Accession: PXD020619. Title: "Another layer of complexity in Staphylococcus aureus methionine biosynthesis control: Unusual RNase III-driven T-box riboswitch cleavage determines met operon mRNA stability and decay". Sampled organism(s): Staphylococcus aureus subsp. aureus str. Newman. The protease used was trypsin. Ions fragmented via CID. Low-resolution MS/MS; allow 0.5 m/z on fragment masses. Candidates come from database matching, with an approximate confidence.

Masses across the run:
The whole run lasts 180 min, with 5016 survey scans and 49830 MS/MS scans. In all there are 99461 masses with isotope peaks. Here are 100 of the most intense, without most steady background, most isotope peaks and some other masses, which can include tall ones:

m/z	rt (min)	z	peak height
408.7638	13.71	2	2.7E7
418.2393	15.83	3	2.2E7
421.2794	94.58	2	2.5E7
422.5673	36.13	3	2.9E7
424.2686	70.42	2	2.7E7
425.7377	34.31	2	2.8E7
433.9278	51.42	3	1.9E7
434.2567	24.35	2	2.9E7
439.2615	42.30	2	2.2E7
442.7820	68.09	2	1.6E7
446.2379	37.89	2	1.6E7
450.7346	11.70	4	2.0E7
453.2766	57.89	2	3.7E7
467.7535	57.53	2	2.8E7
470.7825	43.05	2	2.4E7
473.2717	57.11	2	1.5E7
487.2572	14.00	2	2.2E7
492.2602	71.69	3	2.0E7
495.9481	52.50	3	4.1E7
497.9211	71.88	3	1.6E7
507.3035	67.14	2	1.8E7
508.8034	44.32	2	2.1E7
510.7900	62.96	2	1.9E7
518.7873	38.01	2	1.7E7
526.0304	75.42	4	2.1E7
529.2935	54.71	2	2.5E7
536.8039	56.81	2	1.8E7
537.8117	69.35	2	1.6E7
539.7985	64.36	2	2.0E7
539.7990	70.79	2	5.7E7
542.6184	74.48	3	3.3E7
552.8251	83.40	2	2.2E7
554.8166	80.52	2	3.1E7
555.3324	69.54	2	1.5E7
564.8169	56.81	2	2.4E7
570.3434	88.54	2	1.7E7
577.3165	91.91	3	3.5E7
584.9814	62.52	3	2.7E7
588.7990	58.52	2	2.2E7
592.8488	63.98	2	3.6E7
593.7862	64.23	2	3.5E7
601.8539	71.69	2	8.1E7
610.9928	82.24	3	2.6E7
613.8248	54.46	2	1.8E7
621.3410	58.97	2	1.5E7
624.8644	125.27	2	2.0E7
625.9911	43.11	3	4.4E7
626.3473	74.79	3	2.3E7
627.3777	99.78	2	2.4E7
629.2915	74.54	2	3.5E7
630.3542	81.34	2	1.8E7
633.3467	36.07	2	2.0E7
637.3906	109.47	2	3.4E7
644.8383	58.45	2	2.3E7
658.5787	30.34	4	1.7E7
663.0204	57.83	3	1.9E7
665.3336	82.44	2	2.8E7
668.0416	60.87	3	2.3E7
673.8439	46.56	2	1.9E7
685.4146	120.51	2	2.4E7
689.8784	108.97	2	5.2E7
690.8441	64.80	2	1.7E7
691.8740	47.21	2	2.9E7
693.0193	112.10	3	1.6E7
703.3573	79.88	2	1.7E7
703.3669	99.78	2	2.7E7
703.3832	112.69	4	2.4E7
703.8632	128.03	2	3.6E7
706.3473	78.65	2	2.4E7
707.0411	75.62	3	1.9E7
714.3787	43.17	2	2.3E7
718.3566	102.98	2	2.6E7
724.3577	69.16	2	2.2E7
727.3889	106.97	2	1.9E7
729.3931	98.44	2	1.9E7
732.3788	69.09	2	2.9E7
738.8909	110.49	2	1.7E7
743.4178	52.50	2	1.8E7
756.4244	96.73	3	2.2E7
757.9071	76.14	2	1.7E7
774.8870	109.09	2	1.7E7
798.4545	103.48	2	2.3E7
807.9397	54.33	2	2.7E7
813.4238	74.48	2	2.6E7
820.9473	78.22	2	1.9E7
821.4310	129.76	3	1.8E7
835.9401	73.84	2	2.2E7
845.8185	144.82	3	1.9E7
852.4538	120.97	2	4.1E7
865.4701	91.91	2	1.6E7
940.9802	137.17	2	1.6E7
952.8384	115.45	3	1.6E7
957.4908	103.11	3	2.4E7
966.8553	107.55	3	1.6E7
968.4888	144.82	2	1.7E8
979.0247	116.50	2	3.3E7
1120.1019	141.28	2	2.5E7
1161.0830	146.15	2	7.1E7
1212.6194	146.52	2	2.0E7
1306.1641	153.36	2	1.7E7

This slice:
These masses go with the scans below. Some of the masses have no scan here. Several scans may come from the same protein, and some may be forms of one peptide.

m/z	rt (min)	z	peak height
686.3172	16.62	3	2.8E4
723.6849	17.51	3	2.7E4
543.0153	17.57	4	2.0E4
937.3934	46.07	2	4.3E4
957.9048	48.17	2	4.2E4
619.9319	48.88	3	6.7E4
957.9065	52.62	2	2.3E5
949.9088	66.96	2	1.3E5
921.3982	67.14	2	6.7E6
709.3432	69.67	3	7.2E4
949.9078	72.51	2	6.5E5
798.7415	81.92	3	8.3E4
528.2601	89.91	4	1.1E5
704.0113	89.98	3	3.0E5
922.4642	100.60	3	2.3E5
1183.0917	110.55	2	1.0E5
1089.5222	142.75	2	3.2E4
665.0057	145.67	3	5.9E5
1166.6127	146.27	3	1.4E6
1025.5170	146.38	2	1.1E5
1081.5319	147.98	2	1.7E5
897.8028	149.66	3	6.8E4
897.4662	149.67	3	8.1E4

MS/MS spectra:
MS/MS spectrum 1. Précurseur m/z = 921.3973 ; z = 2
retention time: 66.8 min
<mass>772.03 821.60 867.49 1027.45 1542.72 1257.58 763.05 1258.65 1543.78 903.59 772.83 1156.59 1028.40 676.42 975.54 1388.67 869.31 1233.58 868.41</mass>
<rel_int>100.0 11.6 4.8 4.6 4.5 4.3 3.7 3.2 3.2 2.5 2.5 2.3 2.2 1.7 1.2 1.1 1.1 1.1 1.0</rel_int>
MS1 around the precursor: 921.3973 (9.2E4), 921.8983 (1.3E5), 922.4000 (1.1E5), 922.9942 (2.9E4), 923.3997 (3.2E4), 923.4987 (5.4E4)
Leading candidate: ISVPGMTEC(cam)PNC(cam)GEYK
Match confidence: 0.90
Protein: Large ribosomal subunit protein bL32 (rpmF, A6QFY1)
Labelled peaks: 763.05 (y13-H2O²⁺) | 772.03 (y13²⁺) | 821.60 (y14²⁺) | 867.49 (y7) | 868.41 (y7 M+1) | 975.54 (b9) | 1027.45 (y8) | 1028.40 (y8 M+1) | 1156.59 (y9) | 1257.58 (y10) | 1258.65 (y10 M+1) | 1388.67 (y11) | 1542.72 (y13) | 1543.78 (y13 M+1)

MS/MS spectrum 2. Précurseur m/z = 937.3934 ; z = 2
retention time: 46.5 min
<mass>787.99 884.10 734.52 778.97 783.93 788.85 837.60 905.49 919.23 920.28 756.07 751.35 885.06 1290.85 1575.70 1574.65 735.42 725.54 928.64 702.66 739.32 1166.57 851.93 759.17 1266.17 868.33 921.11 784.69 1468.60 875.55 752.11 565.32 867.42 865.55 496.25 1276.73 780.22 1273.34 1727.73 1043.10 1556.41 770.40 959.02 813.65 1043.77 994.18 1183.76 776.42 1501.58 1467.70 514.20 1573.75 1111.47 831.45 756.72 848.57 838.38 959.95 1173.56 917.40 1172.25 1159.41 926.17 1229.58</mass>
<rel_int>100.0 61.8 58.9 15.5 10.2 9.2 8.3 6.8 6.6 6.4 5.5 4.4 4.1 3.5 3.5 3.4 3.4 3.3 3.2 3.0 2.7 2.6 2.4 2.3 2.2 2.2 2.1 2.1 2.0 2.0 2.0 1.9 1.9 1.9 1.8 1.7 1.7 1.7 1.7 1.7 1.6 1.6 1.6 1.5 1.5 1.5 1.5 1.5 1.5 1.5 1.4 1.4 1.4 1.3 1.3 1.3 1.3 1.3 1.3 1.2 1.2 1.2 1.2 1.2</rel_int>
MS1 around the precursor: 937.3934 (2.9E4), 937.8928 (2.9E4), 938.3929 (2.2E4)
Compared with scan 1, the neutral mass is about 31.99 Da heavier. Shifted by that mass, divided by the ion's charge: that scan's y13 to 1574.65, y13²⁺ to 787.99, y14²⁺ to 837.60.
Leading candidate: ISVPGM(ox)TEC(cam)P(ox)NC(cam)GEYK
Match confidence: 0.65
Competing matches: ISVP(ox)GMTEC(cam)P(ox)NC(cam)GEYK, 0.05
The peaks do not settle the modification site.
Protein: Large ribosomal subunit protein bL32 (rpmF, A6QFY1), if the peptide is right
Labelled peaks (first sequence): 739.32 (y12²⁺) | 778.97 (y13-H2O²⁺) | 787.99 (y13²⁺) | 837.60 (y14²⁺) | 1574.65 (y13) | 1575.70 (y13 M+1)

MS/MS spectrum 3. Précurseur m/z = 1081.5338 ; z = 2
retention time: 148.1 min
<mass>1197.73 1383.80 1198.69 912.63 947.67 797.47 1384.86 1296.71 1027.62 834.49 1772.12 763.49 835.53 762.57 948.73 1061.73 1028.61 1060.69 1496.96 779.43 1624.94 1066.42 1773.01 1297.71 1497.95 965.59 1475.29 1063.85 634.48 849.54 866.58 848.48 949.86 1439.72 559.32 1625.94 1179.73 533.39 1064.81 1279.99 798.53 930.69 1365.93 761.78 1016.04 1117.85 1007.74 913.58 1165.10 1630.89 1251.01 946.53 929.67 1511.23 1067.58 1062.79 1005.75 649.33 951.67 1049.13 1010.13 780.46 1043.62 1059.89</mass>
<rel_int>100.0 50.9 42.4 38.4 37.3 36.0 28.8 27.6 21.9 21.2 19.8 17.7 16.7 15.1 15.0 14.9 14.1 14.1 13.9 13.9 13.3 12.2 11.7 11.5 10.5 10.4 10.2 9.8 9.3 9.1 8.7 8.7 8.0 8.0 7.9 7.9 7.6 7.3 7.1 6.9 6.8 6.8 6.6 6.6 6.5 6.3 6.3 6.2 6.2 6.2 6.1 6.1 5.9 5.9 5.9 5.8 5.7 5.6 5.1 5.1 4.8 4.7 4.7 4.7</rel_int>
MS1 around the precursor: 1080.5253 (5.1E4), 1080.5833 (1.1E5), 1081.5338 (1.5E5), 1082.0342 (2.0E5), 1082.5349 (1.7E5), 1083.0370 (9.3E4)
Leading candidate: NYIFGALSVLGDDYTNMLR
Match confidence: 0.99
Protein: Oligopeptidase F (pepF, A0A0H3KGB8)
Labelled peaks: 533.39 (y4) | 634.48 (y5) | 762.57 (b7-NH3) | 779.43 (b7 or y6-H2O) | 797.47 (y6) | 798.53 (y6 M+1) | 848.48 (b8-H2O) | 849.54 (b8-NH3) | 866.58 (b8) | 912.63 (y7) | 913.58 (y7 M+1) | 947.67 (b9-H2O) | 948.73 (b9-H2O M+1) | 965.59 (b9) | 1027.62 (y8) | 1028.61 (y8 M+1) | 1060.69 (b10-H2O) | 1061.73 (b10-NH3) | 1062.79 (b10-NH3 M+1) | 1117.85 (b11-H2O) | 1179.73 (y10-H2O) | 1197.73 (y10) | 1198.69 (y10 M+1) | 1251.01 (b12) | 1296.71 (y11) | 1297.71 (y11 M+1) | 1383.80 (y12) | 1384.86 (y12 M+1) | 1496.96 (y13) | 1497.95 (y13 M+1) | 1624.94 (y15) | 1625.94 (y15 M+1) | 1772.12 (y16) | 1773.01 (y16 M+1)

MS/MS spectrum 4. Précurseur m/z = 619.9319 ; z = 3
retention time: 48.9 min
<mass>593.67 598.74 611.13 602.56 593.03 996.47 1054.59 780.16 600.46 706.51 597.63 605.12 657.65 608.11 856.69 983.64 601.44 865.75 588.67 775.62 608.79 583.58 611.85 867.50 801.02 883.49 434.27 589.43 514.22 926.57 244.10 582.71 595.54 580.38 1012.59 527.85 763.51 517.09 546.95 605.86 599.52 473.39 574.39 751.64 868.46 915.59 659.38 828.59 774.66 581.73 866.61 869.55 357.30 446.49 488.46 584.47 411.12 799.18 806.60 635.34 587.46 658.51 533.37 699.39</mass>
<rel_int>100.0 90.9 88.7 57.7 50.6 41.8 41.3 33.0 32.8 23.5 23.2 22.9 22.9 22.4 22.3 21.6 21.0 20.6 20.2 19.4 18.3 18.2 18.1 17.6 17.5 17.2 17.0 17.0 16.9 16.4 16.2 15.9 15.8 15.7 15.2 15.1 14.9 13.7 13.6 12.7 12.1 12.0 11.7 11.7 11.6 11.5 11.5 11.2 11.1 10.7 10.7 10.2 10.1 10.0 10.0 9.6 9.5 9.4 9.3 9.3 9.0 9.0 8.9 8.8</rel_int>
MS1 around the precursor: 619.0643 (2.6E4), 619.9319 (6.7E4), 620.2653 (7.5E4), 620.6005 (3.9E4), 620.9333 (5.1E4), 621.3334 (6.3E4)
Leading candidate: ISVPGM(ox)TEC(cam)PNC(cam)GEYK
Match confidence: 0.90
Protein: Large ribosomal subunit protein bL32 (rpmF, A6QFY1)
Labelled peaks: 514.22 (y8²⁺) | 593.03 (b11-H2O²⁺) | 780.16 (y13²⁺) | 867.50 (y7) | 868.46 (y7 M+1)

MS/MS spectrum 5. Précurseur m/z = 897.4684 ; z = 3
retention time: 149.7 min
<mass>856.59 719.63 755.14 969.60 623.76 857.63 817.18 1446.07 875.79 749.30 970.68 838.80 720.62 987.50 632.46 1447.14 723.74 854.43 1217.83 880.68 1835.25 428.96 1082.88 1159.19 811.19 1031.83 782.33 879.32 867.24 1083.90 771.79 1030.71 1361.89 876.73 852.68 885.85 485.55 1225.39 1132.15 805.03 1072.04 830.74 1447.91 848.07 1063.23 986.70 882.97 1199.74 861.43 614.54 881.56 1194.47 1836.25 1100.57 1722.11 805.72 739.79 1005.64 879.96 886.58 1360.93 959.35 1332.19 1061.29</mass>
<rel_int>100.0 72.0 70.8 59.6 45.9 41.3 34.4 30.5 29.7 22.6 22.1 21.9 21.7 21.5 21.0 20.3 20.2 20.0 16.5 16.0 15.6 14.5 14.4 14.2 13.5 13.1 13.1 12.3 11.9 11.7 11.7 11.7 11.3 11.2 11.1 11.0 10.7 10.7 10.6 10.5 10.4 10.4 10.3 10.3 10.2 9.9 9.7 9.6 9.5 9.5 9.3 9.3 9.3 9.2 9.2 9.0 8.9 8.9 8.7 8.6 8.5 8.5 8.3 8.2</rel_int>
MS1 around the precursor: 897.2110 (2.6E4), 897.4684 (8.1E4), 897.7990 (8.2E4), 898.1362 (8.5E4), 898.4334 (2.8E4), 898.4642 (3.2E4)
Leading candidate: IEADLRGFESVIDYLLHSQEVTR
Match confidence: 0.99
Protein: Oligopeptidase F (pepF, A0A0H3KGB8)
Labelled peaks: 428.96 (y7²⁺) | 485.55 (y8²⁺) | 614.54 (y5-H2O) | 623.76 (y10²⁺) | 632.46 (y5) | 719.63 (y6) | 720.62 (y6 M+1) | 723.74 (b13²⁺) | 755.14 (y19³⁺) | 805.03 (b14²⁺) | 817.18 (y21³⁺) | 830.74 (y14²⁺) | 852.68 (b15-H2O²⁺) | 856.59 (y7) | 857.63 (y7 M+1) | 969.60 (y8) | 970.68 (y8 M+1) | 986.70 (b17²⁺) | 1031.83 (b9) | 1082.88 (y9) | 1083.90 (y9 M+1) | 1217.83 (b11) | 1360.93 (y11) | 1446.07 (b13) | 1447.14 (b13 M+1) | 1722.11 (b15) | 1835.25 (b16) | 1836.25 (b16 M+1)

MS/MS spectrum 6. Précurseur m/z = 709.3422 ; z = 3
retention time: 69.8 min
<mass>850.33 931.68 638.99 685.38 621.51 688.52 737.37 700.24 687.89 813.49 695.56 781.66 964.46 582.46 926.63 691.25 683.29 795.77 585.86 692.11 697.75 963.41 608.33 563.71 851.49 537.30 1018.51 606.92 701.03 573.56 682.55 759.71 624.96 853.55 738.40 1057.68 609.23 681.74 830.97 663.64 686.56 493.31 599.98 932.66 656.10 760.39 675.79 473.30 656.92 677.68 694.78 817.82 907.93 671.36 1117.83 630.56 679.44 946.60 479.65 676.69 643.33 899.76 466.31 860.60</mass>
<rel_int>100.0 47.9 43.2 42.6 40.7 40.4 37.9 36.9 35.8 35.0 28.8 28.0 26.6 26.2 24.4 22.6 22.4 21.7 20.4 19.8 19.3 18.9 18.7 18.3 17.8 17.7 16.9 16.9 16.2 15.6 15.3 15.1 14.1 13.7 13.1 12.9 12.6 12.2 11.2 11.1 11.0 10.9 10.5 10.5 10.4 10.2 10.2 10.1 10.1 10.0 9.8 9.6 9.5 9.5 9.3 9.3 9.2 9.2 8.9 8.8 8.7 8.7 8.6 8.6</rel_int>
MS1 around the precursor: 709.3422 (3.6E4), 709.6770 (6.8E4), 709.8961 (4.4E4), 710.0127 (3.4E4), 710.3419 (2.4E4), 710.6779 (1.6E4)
Leading candidate: TYYHNM(ox)VTHLLEAAYQR
Match confidence: 0.99
Protein: Oligopeptidase F (pepF, A0A0H3KGB8)
Labelled peaks: 466.31 (y3) | 537.30 (y4) | 582.46 (b9²⁺) | 608.33 (y5) | 621.51 (y15³⁺) | 638.99 (b10²⁺) | 695.56 (b11²⁺) | 737.37 (y6) | 738.40 (y6 M+1) | 781.66 (y13²⁺) | 830.97 (b14²⁺) | 850.33 (y7) | 851.49 (y7 M+1) | 931.68 (y15²⁺) | 963.41 (y8)

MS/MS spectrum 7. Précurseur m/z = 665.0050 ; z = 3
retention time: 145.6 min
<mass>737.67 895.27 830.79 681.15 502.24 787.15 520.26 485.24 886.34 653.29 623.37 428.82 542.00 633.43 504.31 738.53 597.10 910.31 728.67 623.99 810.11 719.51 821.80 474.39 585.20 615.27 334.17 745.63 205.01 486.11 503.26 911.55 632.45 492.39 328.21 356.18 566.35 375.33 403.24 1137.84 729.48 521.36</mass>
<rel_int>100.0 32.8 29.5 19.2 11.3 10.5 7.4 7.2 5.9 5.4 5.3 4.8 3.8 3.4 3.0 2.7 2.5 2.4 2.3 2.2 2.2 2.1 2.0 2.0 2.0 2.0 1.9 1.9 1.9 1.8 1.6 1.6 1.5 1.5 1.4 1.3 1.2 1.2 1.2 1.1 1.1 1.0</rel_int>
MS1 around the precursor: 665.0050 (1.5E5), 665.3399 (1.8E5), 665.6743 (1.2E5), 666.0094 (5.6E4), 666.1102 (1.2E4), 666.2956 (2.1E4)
Against scan 5, the neutral mass is about 697.39 Da lighter. Recurring here: that scan's y6, y7²⁺, y8²⁺, y10²⁺ and y14²⁺. Moved by the same mass: that scan's b11 to 520.26 (b5 here).
Leading candidate: GFESVIDYLLHSQEVTR
Match confidence: 0.99
Protein: Oligopeptidase F (pepF, A0A0H3KGB8)
Labelled peaks: 428.82 (y7²⁺) | 485.24 (y8²⁺) | 502.24 (b5-H2O) | 503.26 (b5-H2O M+1) | 504.31 (y4) | 520.26 (b5) | 521.36 (b5 M+1) | 542.00 (y9²⁺) | 597.10 (y15³⁺) | 623.37 (y10²⁺) | 633.43 (b6) | 681.15 (y11²⁺) | 719.51 (y6) | 728.67 (y12-H2O²⁺) | 737.67 (y12²⁺) | 787.15 (y13²⁺) | 810.11 (b14²⁺) | 830.79 (y14²⁺) | 895.27 (y15²⁺) | 910.31 (b16²⁺)

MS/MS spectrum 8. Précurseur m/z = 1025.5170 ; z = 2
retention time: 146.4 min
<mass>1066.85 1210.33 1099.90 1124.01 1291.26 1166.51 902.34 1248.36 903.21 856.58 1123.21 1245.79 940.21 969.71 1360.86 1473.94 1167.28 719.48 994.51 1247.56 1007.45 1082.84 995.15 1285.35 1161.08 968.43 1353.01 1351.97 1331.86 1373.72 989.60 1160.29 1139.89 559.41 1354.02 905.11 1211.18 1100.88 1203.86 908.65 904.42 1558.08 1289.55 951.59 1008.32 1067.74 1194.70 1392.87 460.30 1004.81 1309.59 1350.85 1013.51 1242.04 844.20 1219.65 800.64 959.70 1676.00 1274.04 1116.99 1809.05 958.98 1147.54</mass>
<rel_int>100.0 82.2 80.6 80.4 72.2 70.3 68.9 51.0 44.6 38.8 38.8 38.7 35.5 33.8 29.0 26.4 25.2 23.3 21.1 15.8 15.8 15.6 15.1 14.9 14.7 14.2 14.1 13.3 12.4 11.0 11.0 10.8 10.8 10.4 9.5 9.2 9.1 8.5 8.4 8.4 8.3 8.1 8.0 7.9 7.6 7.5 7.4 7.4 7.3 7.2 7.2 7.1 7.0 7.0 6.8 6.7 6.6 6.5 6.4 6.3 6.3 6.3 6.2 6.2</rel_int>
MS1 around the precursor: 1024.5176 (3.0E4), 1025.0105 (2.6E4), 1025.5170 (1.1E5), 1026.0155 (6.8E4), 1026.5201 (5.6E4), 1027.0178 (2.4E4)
Relative to scan 5, this peptide measures about 640.36 Da lighter. Recurring here: scan 5's y6, y7, y8, y9 and y11. Shifted by that mass: scan 5's b16 to 1194.70 (b10 here).
Leading candidate: (cam)-GFESVIDYLLHSQEVTR
Match confidence: 0.65
Protein: Oligopeptidase F (pepF, A0A0H3KGB8), if the peptide is right
Labelled peaks: 460.30 (b4-H2O) | 559.41 (b5-H2O) | 719.48 (y6) | 856.58 (y7) | 959.70 (y16-H2O²⁺) | 969.71 (y8) | 1082.84 (y9) | 1194.70 (b10) | 1245.79 (y10) | 1331.86 (b11) | 1360.86 (y11) | 1473.94 (y12) | 1676.00 (b14)

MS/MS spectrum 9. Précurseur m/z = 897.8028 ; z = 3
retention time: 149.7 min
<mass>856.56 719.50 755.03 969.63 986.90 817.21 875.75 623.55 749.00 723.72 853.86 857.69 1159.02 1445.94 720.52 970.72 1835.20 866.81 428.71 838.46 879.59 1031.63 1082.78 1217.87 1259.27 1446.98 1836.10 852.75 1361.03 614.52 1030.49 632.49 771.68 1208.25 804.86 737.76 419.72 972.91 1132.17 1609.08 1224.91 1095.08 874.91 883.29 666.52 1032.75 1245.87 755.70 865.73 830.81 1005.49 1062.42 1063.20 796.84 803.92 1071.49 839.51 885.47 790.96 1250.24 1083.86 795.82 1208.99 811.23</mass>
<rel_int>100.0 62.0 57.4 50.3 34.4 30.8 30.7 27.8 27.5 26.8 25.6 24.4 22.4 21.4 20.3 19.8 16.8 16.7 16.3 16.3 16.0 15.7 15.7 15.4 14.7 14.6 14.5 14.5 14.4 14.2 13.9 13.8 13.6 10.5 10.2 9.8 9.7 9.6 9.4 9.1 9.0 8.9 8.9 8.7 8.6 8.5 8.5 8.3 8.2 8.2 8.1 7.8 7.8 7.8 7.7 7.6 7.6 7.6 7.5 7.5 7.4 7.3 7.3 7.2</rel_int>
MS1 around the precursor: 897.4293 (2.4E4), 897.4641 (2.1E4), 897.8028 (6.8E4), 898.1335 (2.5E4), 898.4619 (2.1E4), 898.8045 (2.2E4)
Leading candidate: IEADLRGFESVIDYLLHSQEVTR with an M+1 precursor
Match confidence: 0.99
Protein: Oligopeptidase F (pepF, A0A0H3KGB8)
Labelled peaks: 623.55 (y10²⁺) | 632.49 (y5) | 719.50 (y6) | 720.52 (y6 M+1) | 723.72 (b13²⁺) | 737.76 (y12²⁺) | 755.03 (y19³⁺) | 755.70 (b7) | 804.86 (b14²⁺) | 817.21 (y21³⁺) | 830.81 (y14²⁺) | 838.46 (y7-H2O) | 852.75 (b15-H2O²⁺) | 856.56 (y7) | 857.69 (y7 M+1) | 885.47 (b8-NH3) | 969.63 (y8) | 970.72 (y8 M+1) | 986.90 (b17²⁺) | 1030.49 (b18²⁺) | 1031.63 (b9) | 1032.75 (b9 M+1) | 1082.78 (y9) | 1083.86 (y9 M+1) | 1159.02 (b20²⁺) | 1208.25 (b21²⁺) | 1217.87 (b11) | 1224.91 (y21²⁺) | 1245.87 (y10) | 1361.03 (y11) | 1445.94 (b13) | 1446.98 (b13 M+1) | 1609.08 (b14) | 1835.20 (b16) | 1836.10 (b16 M+1)

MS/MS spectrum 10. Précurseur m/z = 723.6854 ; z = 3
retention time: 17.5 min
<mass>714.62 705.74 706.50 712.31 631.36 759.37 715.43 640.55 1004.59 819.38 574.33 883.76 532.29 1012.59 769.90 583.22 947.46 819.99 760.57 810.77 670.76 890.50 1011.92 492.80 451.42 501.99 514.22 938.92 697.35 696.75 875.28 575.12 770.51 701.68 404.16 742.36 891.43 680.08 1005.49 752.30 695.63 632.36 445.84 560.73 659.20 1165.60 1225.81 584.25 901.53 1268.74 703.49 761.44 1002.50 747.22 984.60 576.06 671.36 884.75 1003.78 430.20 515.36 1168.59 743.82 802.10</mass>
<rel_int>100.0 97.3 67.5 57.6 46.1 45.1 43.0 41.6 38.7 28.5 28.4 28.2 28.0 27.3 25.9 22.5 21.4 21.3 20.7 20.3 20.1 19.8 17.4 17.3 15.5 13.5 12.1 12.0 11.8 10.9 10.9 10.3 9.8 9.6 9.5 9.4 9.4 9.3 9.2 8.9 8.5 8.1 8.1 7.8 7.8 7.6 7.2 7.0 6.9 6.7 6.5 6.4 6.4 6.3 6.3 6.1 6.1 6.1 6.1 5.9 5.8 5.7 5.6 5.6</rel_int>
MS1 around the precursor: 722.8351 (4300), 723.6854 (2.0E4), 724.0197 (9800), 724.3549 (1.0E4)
Leading candidate: KYQHTTAATYNMQVQQEK
Match confidence: 0.99
Protein: Oligopeptidase F (pepF, A0A0H3KGB8)
Labelled peaks: 404.16 (y3) | 445.84 (y7²⁺) | 451.42 (b8²⁺) | 492.80 (b9-H2O²⁺) | 501.99 (b9²⁺) | 532.29 (y4) | 574.33 (b10-H2O²⁺) | 583.22 (b10²⁺) | 631.36 (y5) | 632.36 (y5 M+1) | 640.55 (b11²⁺) | 670.76 (y11²⁺) | 705.74 (y12²⁺ or b12²⁺) | 742.36 (b6-NH3 or y6-NH3) | 759.37 (b6 or y6) | 769.90 (b13²⁺) | 819.38 (b14²⁺) | 883.76 (b15²⁺) | 890.50 (y7) | 891.43 (y7 M+1) | 901.53 (b8) | 947.46 (b16²⁺) | 984.60 (b9-H2O) | 1002.50 (b9) | 1004.59 (y8) | 1005.49 (y8 M+1) | 1011.92 (b17²⁺ or y17-H2O²⁺) | 1165.60 (b10) | 1268.74 (y10)

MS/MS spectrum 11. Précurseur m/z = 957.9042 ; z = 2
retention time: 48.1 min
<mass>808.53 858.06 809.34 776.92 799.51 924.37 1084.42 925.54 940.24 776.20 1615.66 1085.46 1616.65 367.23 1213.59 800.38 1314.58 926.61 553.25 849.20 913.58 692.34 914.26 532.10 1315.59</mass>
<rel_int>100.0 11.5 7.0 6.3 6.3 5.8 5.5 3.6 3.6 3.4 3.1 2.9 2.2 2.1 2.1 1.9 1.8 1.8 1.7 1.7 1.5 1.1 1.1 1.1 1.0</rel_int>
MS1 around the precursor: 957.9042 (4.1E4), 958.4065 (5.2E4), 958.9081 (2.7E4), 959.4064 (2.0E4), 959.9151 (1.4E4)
Leading candidate: ISVPGM(ox)TEC(cam)PNC(cam)GEYK(cam)
Match confidence: 0.15
Competing matches: ISVPGM(ox)TEC(cam)PNC(cam)GE(cam)YK, 0.10; ISVP(ox)GMTEC(cam)PNC(cam)GE(cam)YK, 0.10
The peaks do not settle the modification site.
Protein: Large ribosomal subunit protein bL32 (rpmF, A6QFY1), if the peptide is right
Labelled peaks (first sequence): 367.23 (y2) | 553.25 (y4) | 799.51 (y13-H2O²⁺) | 808.53 (y13²⁺) | 858.06 (y14²⁺) | 924.37 (y7) | 925.54 (y7 M+1) | 1084.42 (y8) | 1085.46 (y8 M+1) | 1213.59 (y9) | 1314.58 (y10) | 1315.59 (y10 M+1) | 1615.66 (y13) | 1616.65 (y13 M+1)

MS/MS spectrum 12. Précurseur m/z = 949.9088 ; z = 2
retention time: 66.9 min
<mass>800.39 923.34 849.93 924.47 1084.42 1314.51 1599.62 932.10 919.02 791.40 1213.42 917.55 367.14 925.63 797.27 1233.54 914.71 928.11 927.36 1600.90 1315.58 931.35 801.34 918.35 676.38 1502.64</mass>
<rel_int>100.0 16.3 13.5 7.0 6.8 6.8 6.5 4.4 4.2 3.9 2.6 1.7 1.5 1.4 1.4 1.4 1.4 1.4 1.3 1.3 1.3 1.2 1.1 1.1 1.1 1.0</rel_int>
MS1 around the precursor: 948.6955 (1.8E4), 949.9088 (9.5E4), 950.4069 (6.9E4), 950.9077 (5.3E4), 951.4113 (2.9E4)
Leading candidate: ISVPGMTEC(cam)PNC(cam)GEYK(cam)
Match confidence: 0.20
Competing matches: ISVPGMTEC(cam)PNC(cam)GE(cam)YK, 0.15
The peaks do not settle the modification site.
Protein: Large ribosomal subunit protein bL32 (rpmF, A6QFY1), if the peptide is right
Labelled peaks (first sequence): 367.14 (y2) | 791.40 (y13-H2O²⁺) | 800.39 (y13²⁺) | 849.93 (y14²⁺) | 1084.42 (y8) | 1213.42 (y9) | 1314.51 (y10) | 1315.58 (y10 M+1) | 1599.62 (y13)

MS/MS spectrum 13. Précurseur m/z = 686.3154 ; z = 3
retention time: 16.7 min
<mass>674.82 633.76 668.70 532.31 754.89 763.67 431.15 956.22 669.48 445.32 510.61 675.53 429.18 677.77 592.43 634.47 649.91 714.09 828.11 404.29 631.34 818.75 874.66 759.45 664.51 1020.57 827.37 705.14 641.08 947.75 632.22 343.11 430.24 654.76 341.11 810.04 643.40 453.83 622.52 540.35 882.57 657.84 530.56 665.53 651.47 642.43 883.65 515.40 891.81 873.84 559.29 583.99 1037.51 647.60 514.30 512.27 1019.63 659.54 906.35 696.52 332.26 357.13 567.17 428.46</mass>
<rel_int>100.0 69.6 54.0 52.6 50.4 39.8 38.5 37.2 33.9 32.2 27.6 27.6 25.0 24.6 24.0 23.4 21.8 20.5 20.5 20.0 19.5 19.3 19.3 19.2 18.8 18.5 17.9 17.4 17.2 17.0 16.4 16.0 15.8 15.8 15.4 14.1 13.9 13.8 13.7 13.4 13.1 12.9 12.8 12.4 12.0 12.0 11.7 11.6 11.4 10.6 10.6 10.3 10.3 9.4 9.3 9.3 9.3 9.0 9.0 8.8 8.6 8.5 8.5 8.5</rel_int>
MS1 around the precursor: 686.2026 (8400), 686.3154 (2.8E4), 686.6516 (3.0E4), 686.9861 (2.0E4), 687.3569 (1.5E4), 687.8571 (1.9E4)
Against scan 10, the neutral mass is about 112.11 Da lighter. Recurring here: scan 10's y3 and y4. Shifted by that mass, divided by the ion's charge: that scan's b14²⁺ to 763.67 (b13²⁺ here), b15²⁺ to 827.37 (b14²⁺ here).
Leading candidate: YQHTTAATYNM(ox)QVQQEK
Match confidence: 0.99
Protein: Oligopeptidase F (pepF, A0A0H3KGB8)
Labelled peaks: 404.29 (y3) | 512.27 (b4-H2O) | 514.30 (y4-H2O) | 532.31 (y4) | 592.43 (y9²⁺) | 631.34 (b5 or y5) | 649.91 (b11²⁺) | 714.09 (y12²⁺ or b12²⁺) | 759.45 (y6) | 763.67 (b13²⁺) | 827.37 (b14²⁺) | 906.35 (y7) | 956.22 (b16²⁺) | 1020.57 (y8) | 1037.51 (b9)

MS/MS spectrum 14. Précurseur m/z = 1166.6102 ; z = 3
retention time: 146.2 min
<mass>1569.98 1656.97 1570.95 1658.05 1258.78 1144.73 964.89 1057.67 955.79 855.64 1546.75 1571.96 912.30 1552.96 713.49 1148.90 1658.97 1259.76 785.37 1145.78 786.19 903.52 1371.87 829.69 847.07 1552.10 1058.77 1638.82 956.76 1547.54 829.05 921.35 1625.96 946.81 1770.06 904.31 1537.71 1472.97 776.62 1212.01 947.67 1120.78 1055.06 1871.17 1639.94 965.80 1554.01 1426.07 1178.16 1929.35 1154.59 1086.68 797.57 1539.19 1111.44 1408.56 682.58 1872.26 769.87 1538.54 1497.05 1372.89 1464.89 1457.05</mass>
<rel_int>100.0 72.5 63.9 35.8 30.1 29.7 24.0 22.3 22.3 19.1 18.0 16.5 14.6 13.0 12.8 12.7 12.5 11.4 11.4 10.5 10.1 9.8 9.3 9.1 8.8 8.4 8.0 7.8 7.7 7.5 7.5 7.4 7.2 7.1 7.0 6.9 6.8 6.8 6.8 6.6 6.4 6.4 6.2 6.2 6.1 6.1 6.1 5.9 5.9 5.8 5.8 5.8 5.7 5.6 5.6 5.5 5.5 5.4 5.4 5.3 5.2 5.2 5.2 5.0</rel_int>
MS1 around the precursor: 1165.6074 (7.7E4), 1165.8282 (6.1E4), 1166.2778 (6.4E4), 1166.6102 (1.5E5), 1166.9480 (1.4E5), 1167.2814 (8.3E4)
Leading candidate: QKPFQLSASVEQ(deam)VLATLSPTLNSPYDLYGTTK
Match confidence: 0.45
Competing matches: Q(deam)KPFQLSASVEQVLATLSPTLNSPYDLYGTTK, 0.20; QKPFQ(deam)LSASVEQVLATLSPTLNSPYDLYGTTK, 0.10; QKPFQLSASVEQVLATLSPTLNSPYDLYGTTK with an M+1 precursor, 0.10
Protein: Oligopeptidase F (pepF, A0A0H3KGB8)
Labelled peaks (first sequence): 682.58 (y6) | 797.57 (y7) | 829.05 (y15²⁺) | 829.69 (b7) | 1057.67 (y9) | 1086.68 (b10) | 1120.78 (b21²⁺) | 1144.73 (y10) | 1145.78 (y10 M+1) | 1258.78 (y11) | 1259.76 (y11 M+1) | 1371.87 (y12) | 1372.89 (y12 M+1) | 1472.97 (y13) | 1546.75 (b28²⁺) | 1552.96 (y14-NH3) | 1554.01 (y14-NH3 M+1) | 1569.98 (y14) | 1570.95 (y14 M+1) | 1625.96 (b30²⁺) | 1656.97 (y15) | 1658.05 (y15 M+1) | 1770.06 (y16) | 1871.17 (y17) | 1872.26 (y17 M+1)

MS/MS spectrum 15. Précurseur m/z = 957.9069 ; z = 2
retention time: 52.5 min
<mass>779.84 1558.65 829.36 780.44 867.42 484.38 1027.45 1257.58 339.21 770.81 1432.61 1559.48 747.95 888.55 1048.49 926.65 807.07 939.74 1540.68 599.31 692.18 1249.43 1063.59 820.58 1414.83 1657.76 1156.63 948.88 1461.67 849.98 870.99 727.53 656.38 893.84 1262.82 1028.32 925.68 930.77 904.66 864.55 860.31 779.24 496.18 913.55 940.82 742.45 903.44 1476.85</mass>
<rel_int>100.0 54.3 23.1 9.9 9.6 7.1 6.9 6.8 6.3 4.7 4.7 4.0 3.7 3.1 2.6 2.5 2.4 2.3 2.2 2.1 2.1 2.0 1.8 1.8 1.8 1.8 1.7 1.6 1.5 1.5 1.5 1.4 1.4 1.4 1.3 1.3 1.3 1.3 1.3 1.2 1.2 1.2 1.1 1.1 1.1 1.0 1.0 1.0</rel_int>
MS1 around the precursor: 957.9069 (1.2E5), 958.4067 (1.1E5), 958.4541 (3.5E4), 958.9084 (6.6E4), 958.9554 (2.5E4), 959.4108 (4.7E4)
Compared with scan 1, the neutral mass is about 73.02 Da heavier. The peaks in common include scan 1's y7, y8 and y10. Moved by the same mass: that scan's b9 to 1048.49.
Leading candidate: (cam)-ISVPGM(ox)TEC(cam)PNC(cam)GEYK
Match confidence: 0.55
Competing matches: (cam)-ISVP(ox)GMTEC(cam)PNC(cam)GEYK, 0.15
The peaks do not settle the modification site.
Protein: Large ribosomal subunit protein bL32 (rpmF, A6QFY1), if the peptide is right
Labelled peaks (first sequence): 339.21 (b3-H2O) | 770.81 (y13-H2O²⁺) | 779.84 (y13²⁺) | 829.36 (y14²⁺) | 867.42 (y7) | 888.55 (b8) | 1027.45 (y8) | 1028.32 (y8 M+1) | 1048.49 (b9) | 1257.58 (y10) | 1540.68 (y13-H2O) | 1558.65 (y13) | 1559.48 (y13 M+1)

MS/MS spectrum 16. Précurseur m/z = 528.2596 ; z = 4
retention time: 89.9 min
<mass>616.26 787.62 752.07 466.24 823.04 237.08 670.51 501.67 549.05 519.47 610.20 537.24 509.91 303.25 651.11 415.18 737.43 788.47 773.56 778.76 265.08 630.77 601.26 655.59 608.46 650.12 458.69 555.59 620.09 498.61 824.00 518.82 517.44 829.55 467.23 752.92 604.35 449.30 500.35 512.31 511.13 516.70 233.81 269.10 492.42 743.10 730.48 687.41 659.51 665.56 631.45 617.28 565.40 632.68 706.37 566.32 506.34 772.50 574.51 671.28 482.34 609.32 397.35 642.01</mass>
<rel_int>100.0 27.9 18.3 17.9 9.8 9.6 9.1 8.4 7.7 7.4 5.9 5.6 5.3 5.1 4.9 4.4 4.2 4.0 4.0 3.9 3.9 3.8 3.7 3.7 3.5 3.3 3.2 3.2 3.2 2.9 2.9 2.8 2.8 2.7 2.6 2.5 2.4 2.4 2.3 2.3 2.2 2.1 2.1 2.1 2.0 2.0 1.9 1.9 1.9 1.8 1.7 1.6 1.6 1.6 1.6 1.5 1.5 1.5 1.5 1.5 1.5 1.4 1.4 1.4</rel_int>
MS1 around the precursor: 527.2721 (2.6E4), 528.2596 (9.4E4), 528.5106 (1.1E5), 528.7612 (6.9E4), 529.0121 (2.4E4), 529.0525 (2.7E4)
Against scan 6, the neutral mass is about 16.00 Da lighter. Recurring here: that scan's y3, y5 and y6. Moved by the same mass, divided by the ion's charge: scan 6's b14²⁺ to 823.04, y13²⁺ to 773.56, y15³⁺ to 616.26.
Leading candidate: TYYHNMVTHLLEAAYQR
Match confidence: 0.99
Protein: Oligopeptidase F (pepF, A0A0H3KGB8)
Labelled peaks: 237.08 (a2) | 265.08 (b2) | 303.25 (y2) | 466.24 (y3) | 467.23 (y3 M+1) | 501.67 (b12³⁺) | 608.46 (y5) | 609.32 (y5 M+1) | 616.26 (y15³⁺) | 670.51 (y16³⁺) | 737.43 (y6) | 752.07 (b12²⁺) | 773.56 (y13²⁺) | 787.62 (b13²⁺) | 823.04 (b14²⁺)

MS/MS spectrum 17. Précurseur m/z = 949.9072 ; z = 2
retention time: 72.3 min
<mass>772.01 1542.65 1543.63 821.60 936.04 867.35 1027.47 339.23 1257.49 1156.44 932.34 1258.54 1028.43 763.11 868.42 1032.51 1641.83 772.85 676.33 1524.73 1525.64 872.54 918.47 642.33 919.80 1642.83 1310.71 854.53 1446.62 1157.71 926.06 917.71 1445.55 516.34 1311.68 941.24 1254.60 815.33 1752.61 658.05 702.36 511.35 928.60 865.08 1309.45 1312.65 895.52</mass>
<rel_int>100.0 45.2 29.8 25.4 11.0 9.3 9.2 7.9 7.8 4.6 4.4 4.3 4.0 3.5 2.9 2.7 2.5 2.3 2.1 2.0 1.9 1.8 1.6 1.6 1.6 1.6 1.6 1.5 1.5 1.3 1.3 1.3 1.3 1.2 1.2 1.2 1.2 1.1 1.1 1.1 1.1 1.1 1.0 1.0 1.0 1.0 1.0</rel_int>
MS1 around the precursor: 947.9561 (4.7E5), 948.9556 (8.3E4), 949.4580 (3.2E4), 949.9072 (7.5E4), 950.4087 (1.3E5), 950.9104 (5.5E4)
Relative to scan 1, the neutral mass is about 57.02 Da heavier. Shared peaks include scan 1's y7, y8, y9, y10, y13, y13²⁺ and y14²⁺. Shifted by that mass: that scan's b9 to 1032.51.
Leading candidate: (cam)-ISVPGMTEC(cam)PNC(cam)GEYK
Match confidence: 0.85
Protein: Large ribosomal subunit protein bL32 (rpmF, A6QFY1)
Labelled peaks: 339.23 (b3-H2O) | 511.35 (b5) | 642.33 (b6) | 772.01 (y13²⁺) | 821.60 (y14²⁺) | 867.35 (y7) | 868.42 (y7 M+1) | 1027.47 (y8) | 1028.43 (y8 M+1) | 1032.51 (b9) | 1156.44 (y9) | 1257.49 (y10) | 1258.54 (y10 M+1) | 1524.73 (y13-H2O) | 1542.65 (y13) | 1543.63 (y13 M+1) | 1641.83 (y14) | 1642.83 (y14 M+1)

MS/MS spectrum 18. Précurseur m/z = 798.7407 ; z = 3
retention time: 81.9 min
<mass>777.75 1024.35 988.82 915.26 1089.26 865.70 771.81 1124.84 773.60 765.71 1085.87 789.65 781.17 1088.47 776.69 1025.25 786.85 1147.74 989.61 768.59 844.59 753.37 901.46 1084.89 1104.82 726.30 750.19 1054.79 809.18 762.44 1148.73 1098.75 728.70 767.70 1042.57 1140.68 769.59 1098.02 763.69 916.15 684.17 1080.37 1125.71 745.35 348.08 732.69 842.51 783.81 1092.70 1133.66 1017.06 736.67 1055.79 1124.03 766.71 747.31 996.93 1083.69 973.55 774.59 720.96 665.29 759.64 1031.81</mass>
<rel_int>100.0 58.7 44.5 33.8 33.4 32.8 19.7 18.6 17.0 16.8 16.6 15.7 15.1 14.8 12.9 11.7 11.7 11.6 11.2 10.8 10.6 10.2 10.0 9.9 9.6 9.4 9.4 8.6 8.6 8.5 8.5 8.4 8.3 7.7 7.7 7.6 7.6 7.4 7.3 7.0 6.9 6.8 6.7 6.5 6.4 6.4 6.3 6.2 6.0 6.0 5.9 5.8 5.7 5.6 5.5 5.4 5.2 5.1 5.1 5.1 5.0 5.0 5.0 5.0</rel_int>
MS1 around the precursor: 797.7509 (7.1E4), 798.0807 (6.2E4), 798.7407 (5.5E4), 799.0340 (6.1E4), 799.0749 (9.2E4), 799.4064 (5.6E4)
Leading candidate: M(ox)AEAFVLAHELGHAGHFTLAQK
Match confidence: 0.99
Protein: Oligopeptidase F (pepF, A0A0H3KGB8)
Labelled peaks: 348.08 (b3) | 665.29 (b6) | 726.30 (y20³⁺) | 747.31 (b14²⁺) | 773.60 (y14²⁺) | 809.18 (y15²⁺) | 844.59 (y7 or b16²⁺) | 865.70 (y16²⁺) | 901.46 (y8) | 915.26 (y17²⁺) | 988.82 (y18²⁺) | 1024.35 (y19²⁺) | 1088.47 (y20²⁺) | 1124.03 (y21²⁺) | 1124.84 (b21²⁺)

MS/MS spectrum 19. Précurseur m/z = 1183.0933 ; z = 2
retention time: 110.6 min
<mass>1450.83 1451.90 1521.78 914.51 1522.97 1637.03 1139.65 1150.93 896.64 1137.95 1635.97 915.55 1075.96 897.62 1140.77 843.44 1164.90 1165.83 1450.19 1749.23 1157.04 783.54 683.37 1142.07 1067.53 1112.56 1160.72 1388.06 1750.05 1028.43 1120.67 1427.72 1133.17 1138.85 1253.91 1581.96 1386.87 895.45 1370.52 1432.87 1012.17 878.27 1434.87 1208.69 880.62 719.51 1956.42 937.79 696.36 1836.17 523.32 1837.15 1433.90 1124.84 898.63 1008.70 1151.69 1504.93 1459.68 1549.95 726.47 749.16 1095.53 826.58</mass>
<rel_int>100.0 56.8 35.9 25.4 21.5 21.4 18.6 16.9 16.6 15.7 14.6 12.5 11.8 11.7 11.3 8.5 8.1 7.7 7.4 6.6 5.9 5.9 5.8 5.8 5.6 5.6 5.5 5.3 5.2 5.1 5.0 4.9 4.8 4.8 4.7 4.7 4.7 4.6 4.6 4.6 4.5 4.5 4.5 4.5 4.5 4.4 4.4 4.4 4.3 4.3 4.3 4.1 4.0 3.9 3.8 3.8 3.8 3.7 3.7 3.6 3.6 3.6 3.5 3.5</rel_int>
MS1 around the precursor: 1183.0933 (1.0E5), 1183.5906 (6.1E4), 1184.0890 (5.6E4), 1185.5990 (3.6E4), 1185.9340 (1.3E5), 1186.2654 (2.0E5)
Leading candidate: VDQGESLNAPTLNEIM(ox)LNVYK with an M+1 precursor
Match confidence: 0.98
Protein: Oligopeptidase F (pepF, A0A0H3KGB8)
Labelled peaks: 523.32 (y4) | 783.54 (y6) | 826.58 (b8-NH3) | 843.44 (b8) | 896.64 (y7) | 914.51 (b9) | 915.55 (b9 M+1) | 1008.70 (y8-NH3) | 1075.96 (y19²⁺) | 1095.53 (b11-NH3) | 1112.56 (b11) | 1133.17 (y20²⁺) | 1139.65 (y9) | 1140.77 (y9 M+1) | 1208.69 (b12-NH3) | 1432.87 (y12-H2O) | 1450.83 (y12) | 1451.90 (y12 M+1) | 1504.93 (y13-NH3) | 1521.78 (y13) | 1522.97 (y13 M+1) | 1581.96 (b15) | 1635.97 (y14) | 1836.17 (y16) | 1837.15 (y16 M+1)

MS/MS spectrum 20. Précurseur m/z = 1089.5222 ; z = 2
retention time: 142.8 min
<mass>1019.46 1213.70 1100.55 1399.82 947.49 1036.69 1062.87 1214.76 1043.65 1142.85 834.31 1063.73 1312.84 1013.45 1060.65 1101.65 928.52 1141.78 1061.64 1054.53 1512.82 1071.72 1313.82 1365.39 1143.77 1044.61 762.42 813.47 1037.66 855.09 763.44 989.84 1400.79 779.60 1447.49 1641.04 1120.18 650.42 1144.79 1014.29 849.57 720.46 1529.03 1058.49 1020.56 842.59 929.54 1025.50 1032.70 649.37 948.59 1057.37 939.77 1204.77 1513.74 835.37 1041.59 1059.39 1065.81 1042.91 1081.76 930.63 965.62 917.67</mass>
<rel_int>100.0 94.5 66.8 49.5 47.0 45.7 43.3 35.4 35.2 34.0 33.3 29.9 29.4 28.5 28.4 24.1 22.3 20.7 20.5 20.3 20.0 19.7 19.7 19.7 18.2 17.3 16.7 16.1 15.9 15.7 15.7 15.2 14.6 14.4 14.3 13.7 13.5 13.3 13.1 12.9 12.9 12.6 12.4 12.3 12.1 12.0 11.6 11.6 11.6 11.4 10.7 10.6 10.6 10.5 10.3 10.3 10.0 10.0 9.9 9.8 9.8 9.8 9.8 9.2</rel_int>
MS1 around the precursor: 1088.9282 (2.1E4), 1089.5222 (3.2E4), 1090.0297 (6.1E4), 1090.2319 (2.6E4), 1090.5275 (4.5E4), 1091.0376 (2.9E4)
Against scan 3, this peptide measures about 15.98 Da heavier. Recurring here: scan 3's b9. Shifted by that mass: that scan's y5 to 650.42, y6 to 813.47, y7 to 928.52, y8 to 1043.65, y10 to 1213.70.
Leading candidate: NYIFGALSVLGDDYTNM(ox)LR
Match confidence: 0.90
Protein: Oligopeptidase F (pepF, A0A0H3KGB8)
Labelled peaks: 649.37 (b6-NH3) | 650.42 (y5) | 762.42 (b7-NH3) | 779.60 (b7) | 813.47 (y6) | 849.57 (b8-NH3) | 928.52 (y7) | 929.54 (y7 M+1) | 965.62 (b9) | 1025.50 (y8-H2O) | 1032.70 (y18²⁺) | 1043.65 (y8) | 1044.61 (y8 M+1) | 1060.65 (b10-H2O) | 1100.55 (y9) | 1101.65 (y9 M+1) | 1213.70 (y10) | 1214.76 (y10 M+1) | 1312.84 (y11) | 1313.82 (y11 M+1) | 1399.82 (y12) | 1400.79 (y12 M+1) | 1512.82 (y13) | 1513.74 (y13 M+1) | 1641.04 (y15)

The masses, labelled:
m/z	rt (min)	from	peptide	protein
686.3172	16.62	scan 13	YQHTTAATYNM(ox)QVQQEK	pepF
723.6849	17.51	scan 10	KYQHTTAATYNMQVQQEK	pepF
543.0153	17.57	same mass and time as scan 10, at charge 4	KYQHTTAATYNMQVQQEK	pepF
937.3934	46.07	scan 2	ISVPGM(ox)TEC(cam)P(ox)NC(cam)GEYK (uncertain)	rpmF, if the peptide is right
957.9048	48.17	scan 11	ISVPGM(ox)TEC(cam)PNC(cam)GEYK(cam) (only a guess)	rpmF, if the peptide is right
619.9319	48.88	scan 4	ISVPGM(ox)TEC(cam)PNC(cam)GEYK	rpmF
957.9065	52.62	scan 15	(cam)-ISVPGM(ox)TEC(cam)PNC(cam)GEYK (uncertain)	rpmF, if the peptide is right
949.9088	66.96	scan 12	ISVPGMTEC(cam)PNC(cam)GEYK(cam) (only a guess)	rpmF, if the peptide is right
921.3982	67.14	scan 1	ISVPGMTEC(cam)PNC(cam)GEYK	rpmF
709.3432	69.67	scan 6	TYYHNM(ox)VTHLLEAAYQR	pepF
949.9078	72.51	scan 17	(cam)-ISVPGMTEC(cam)PNC(cam)GEYK	rpmF
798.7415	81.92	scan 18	M(ox)AEAFVLAHELGHAGHFTLAQK	pepF
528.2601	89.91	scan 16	TYYHNMVTHLLEAAYQR	pepF
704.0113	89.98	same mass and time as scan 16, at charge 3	TYYHNMVTHLLEAAYQR	pepF
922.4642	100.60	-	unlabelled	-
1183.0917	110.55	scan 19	VDQGESLNAPTLNEIM(ox)LNVYK with an M+1 precursor	pepF
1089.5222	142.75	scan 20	NYIFGALSVLGDDYTNM(ox)LR	pepF
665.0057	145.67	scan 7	GFESVIDYLLHSQEVTR	pepF
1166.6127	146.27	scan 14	QKPFQLSASVEQ(deam)VLATLSPTLNSPYDLYGTTK (modification uncertain)	pepF
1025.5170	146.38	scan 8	(cam)-GFESVIDYLLHSQEVTR (uncertain)	pepF, if the peptide is right
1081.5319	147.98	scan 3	NYIFGALSVLGDDYTNMLR	pepF
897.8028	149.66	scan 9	IEADLRGFESVIDYLLHSQEVTR with an M+1 precursor	pepF
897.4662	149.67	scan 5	IEADLRGFESVIDYLLHSQEVTR	pepF

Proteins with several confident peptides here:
- Scans 3, 5, 6, 7, 9, 10, 13, 14, 16, 18, 19 and 20: 9 peptides of Oligopeptidase F (pepF, A0A0H3KGB8). These scans cover residues 143-174, 223-263, 321-339, 379-400, 450-466 and 472-492 of its 604 residues. Scan 8 may belong here too.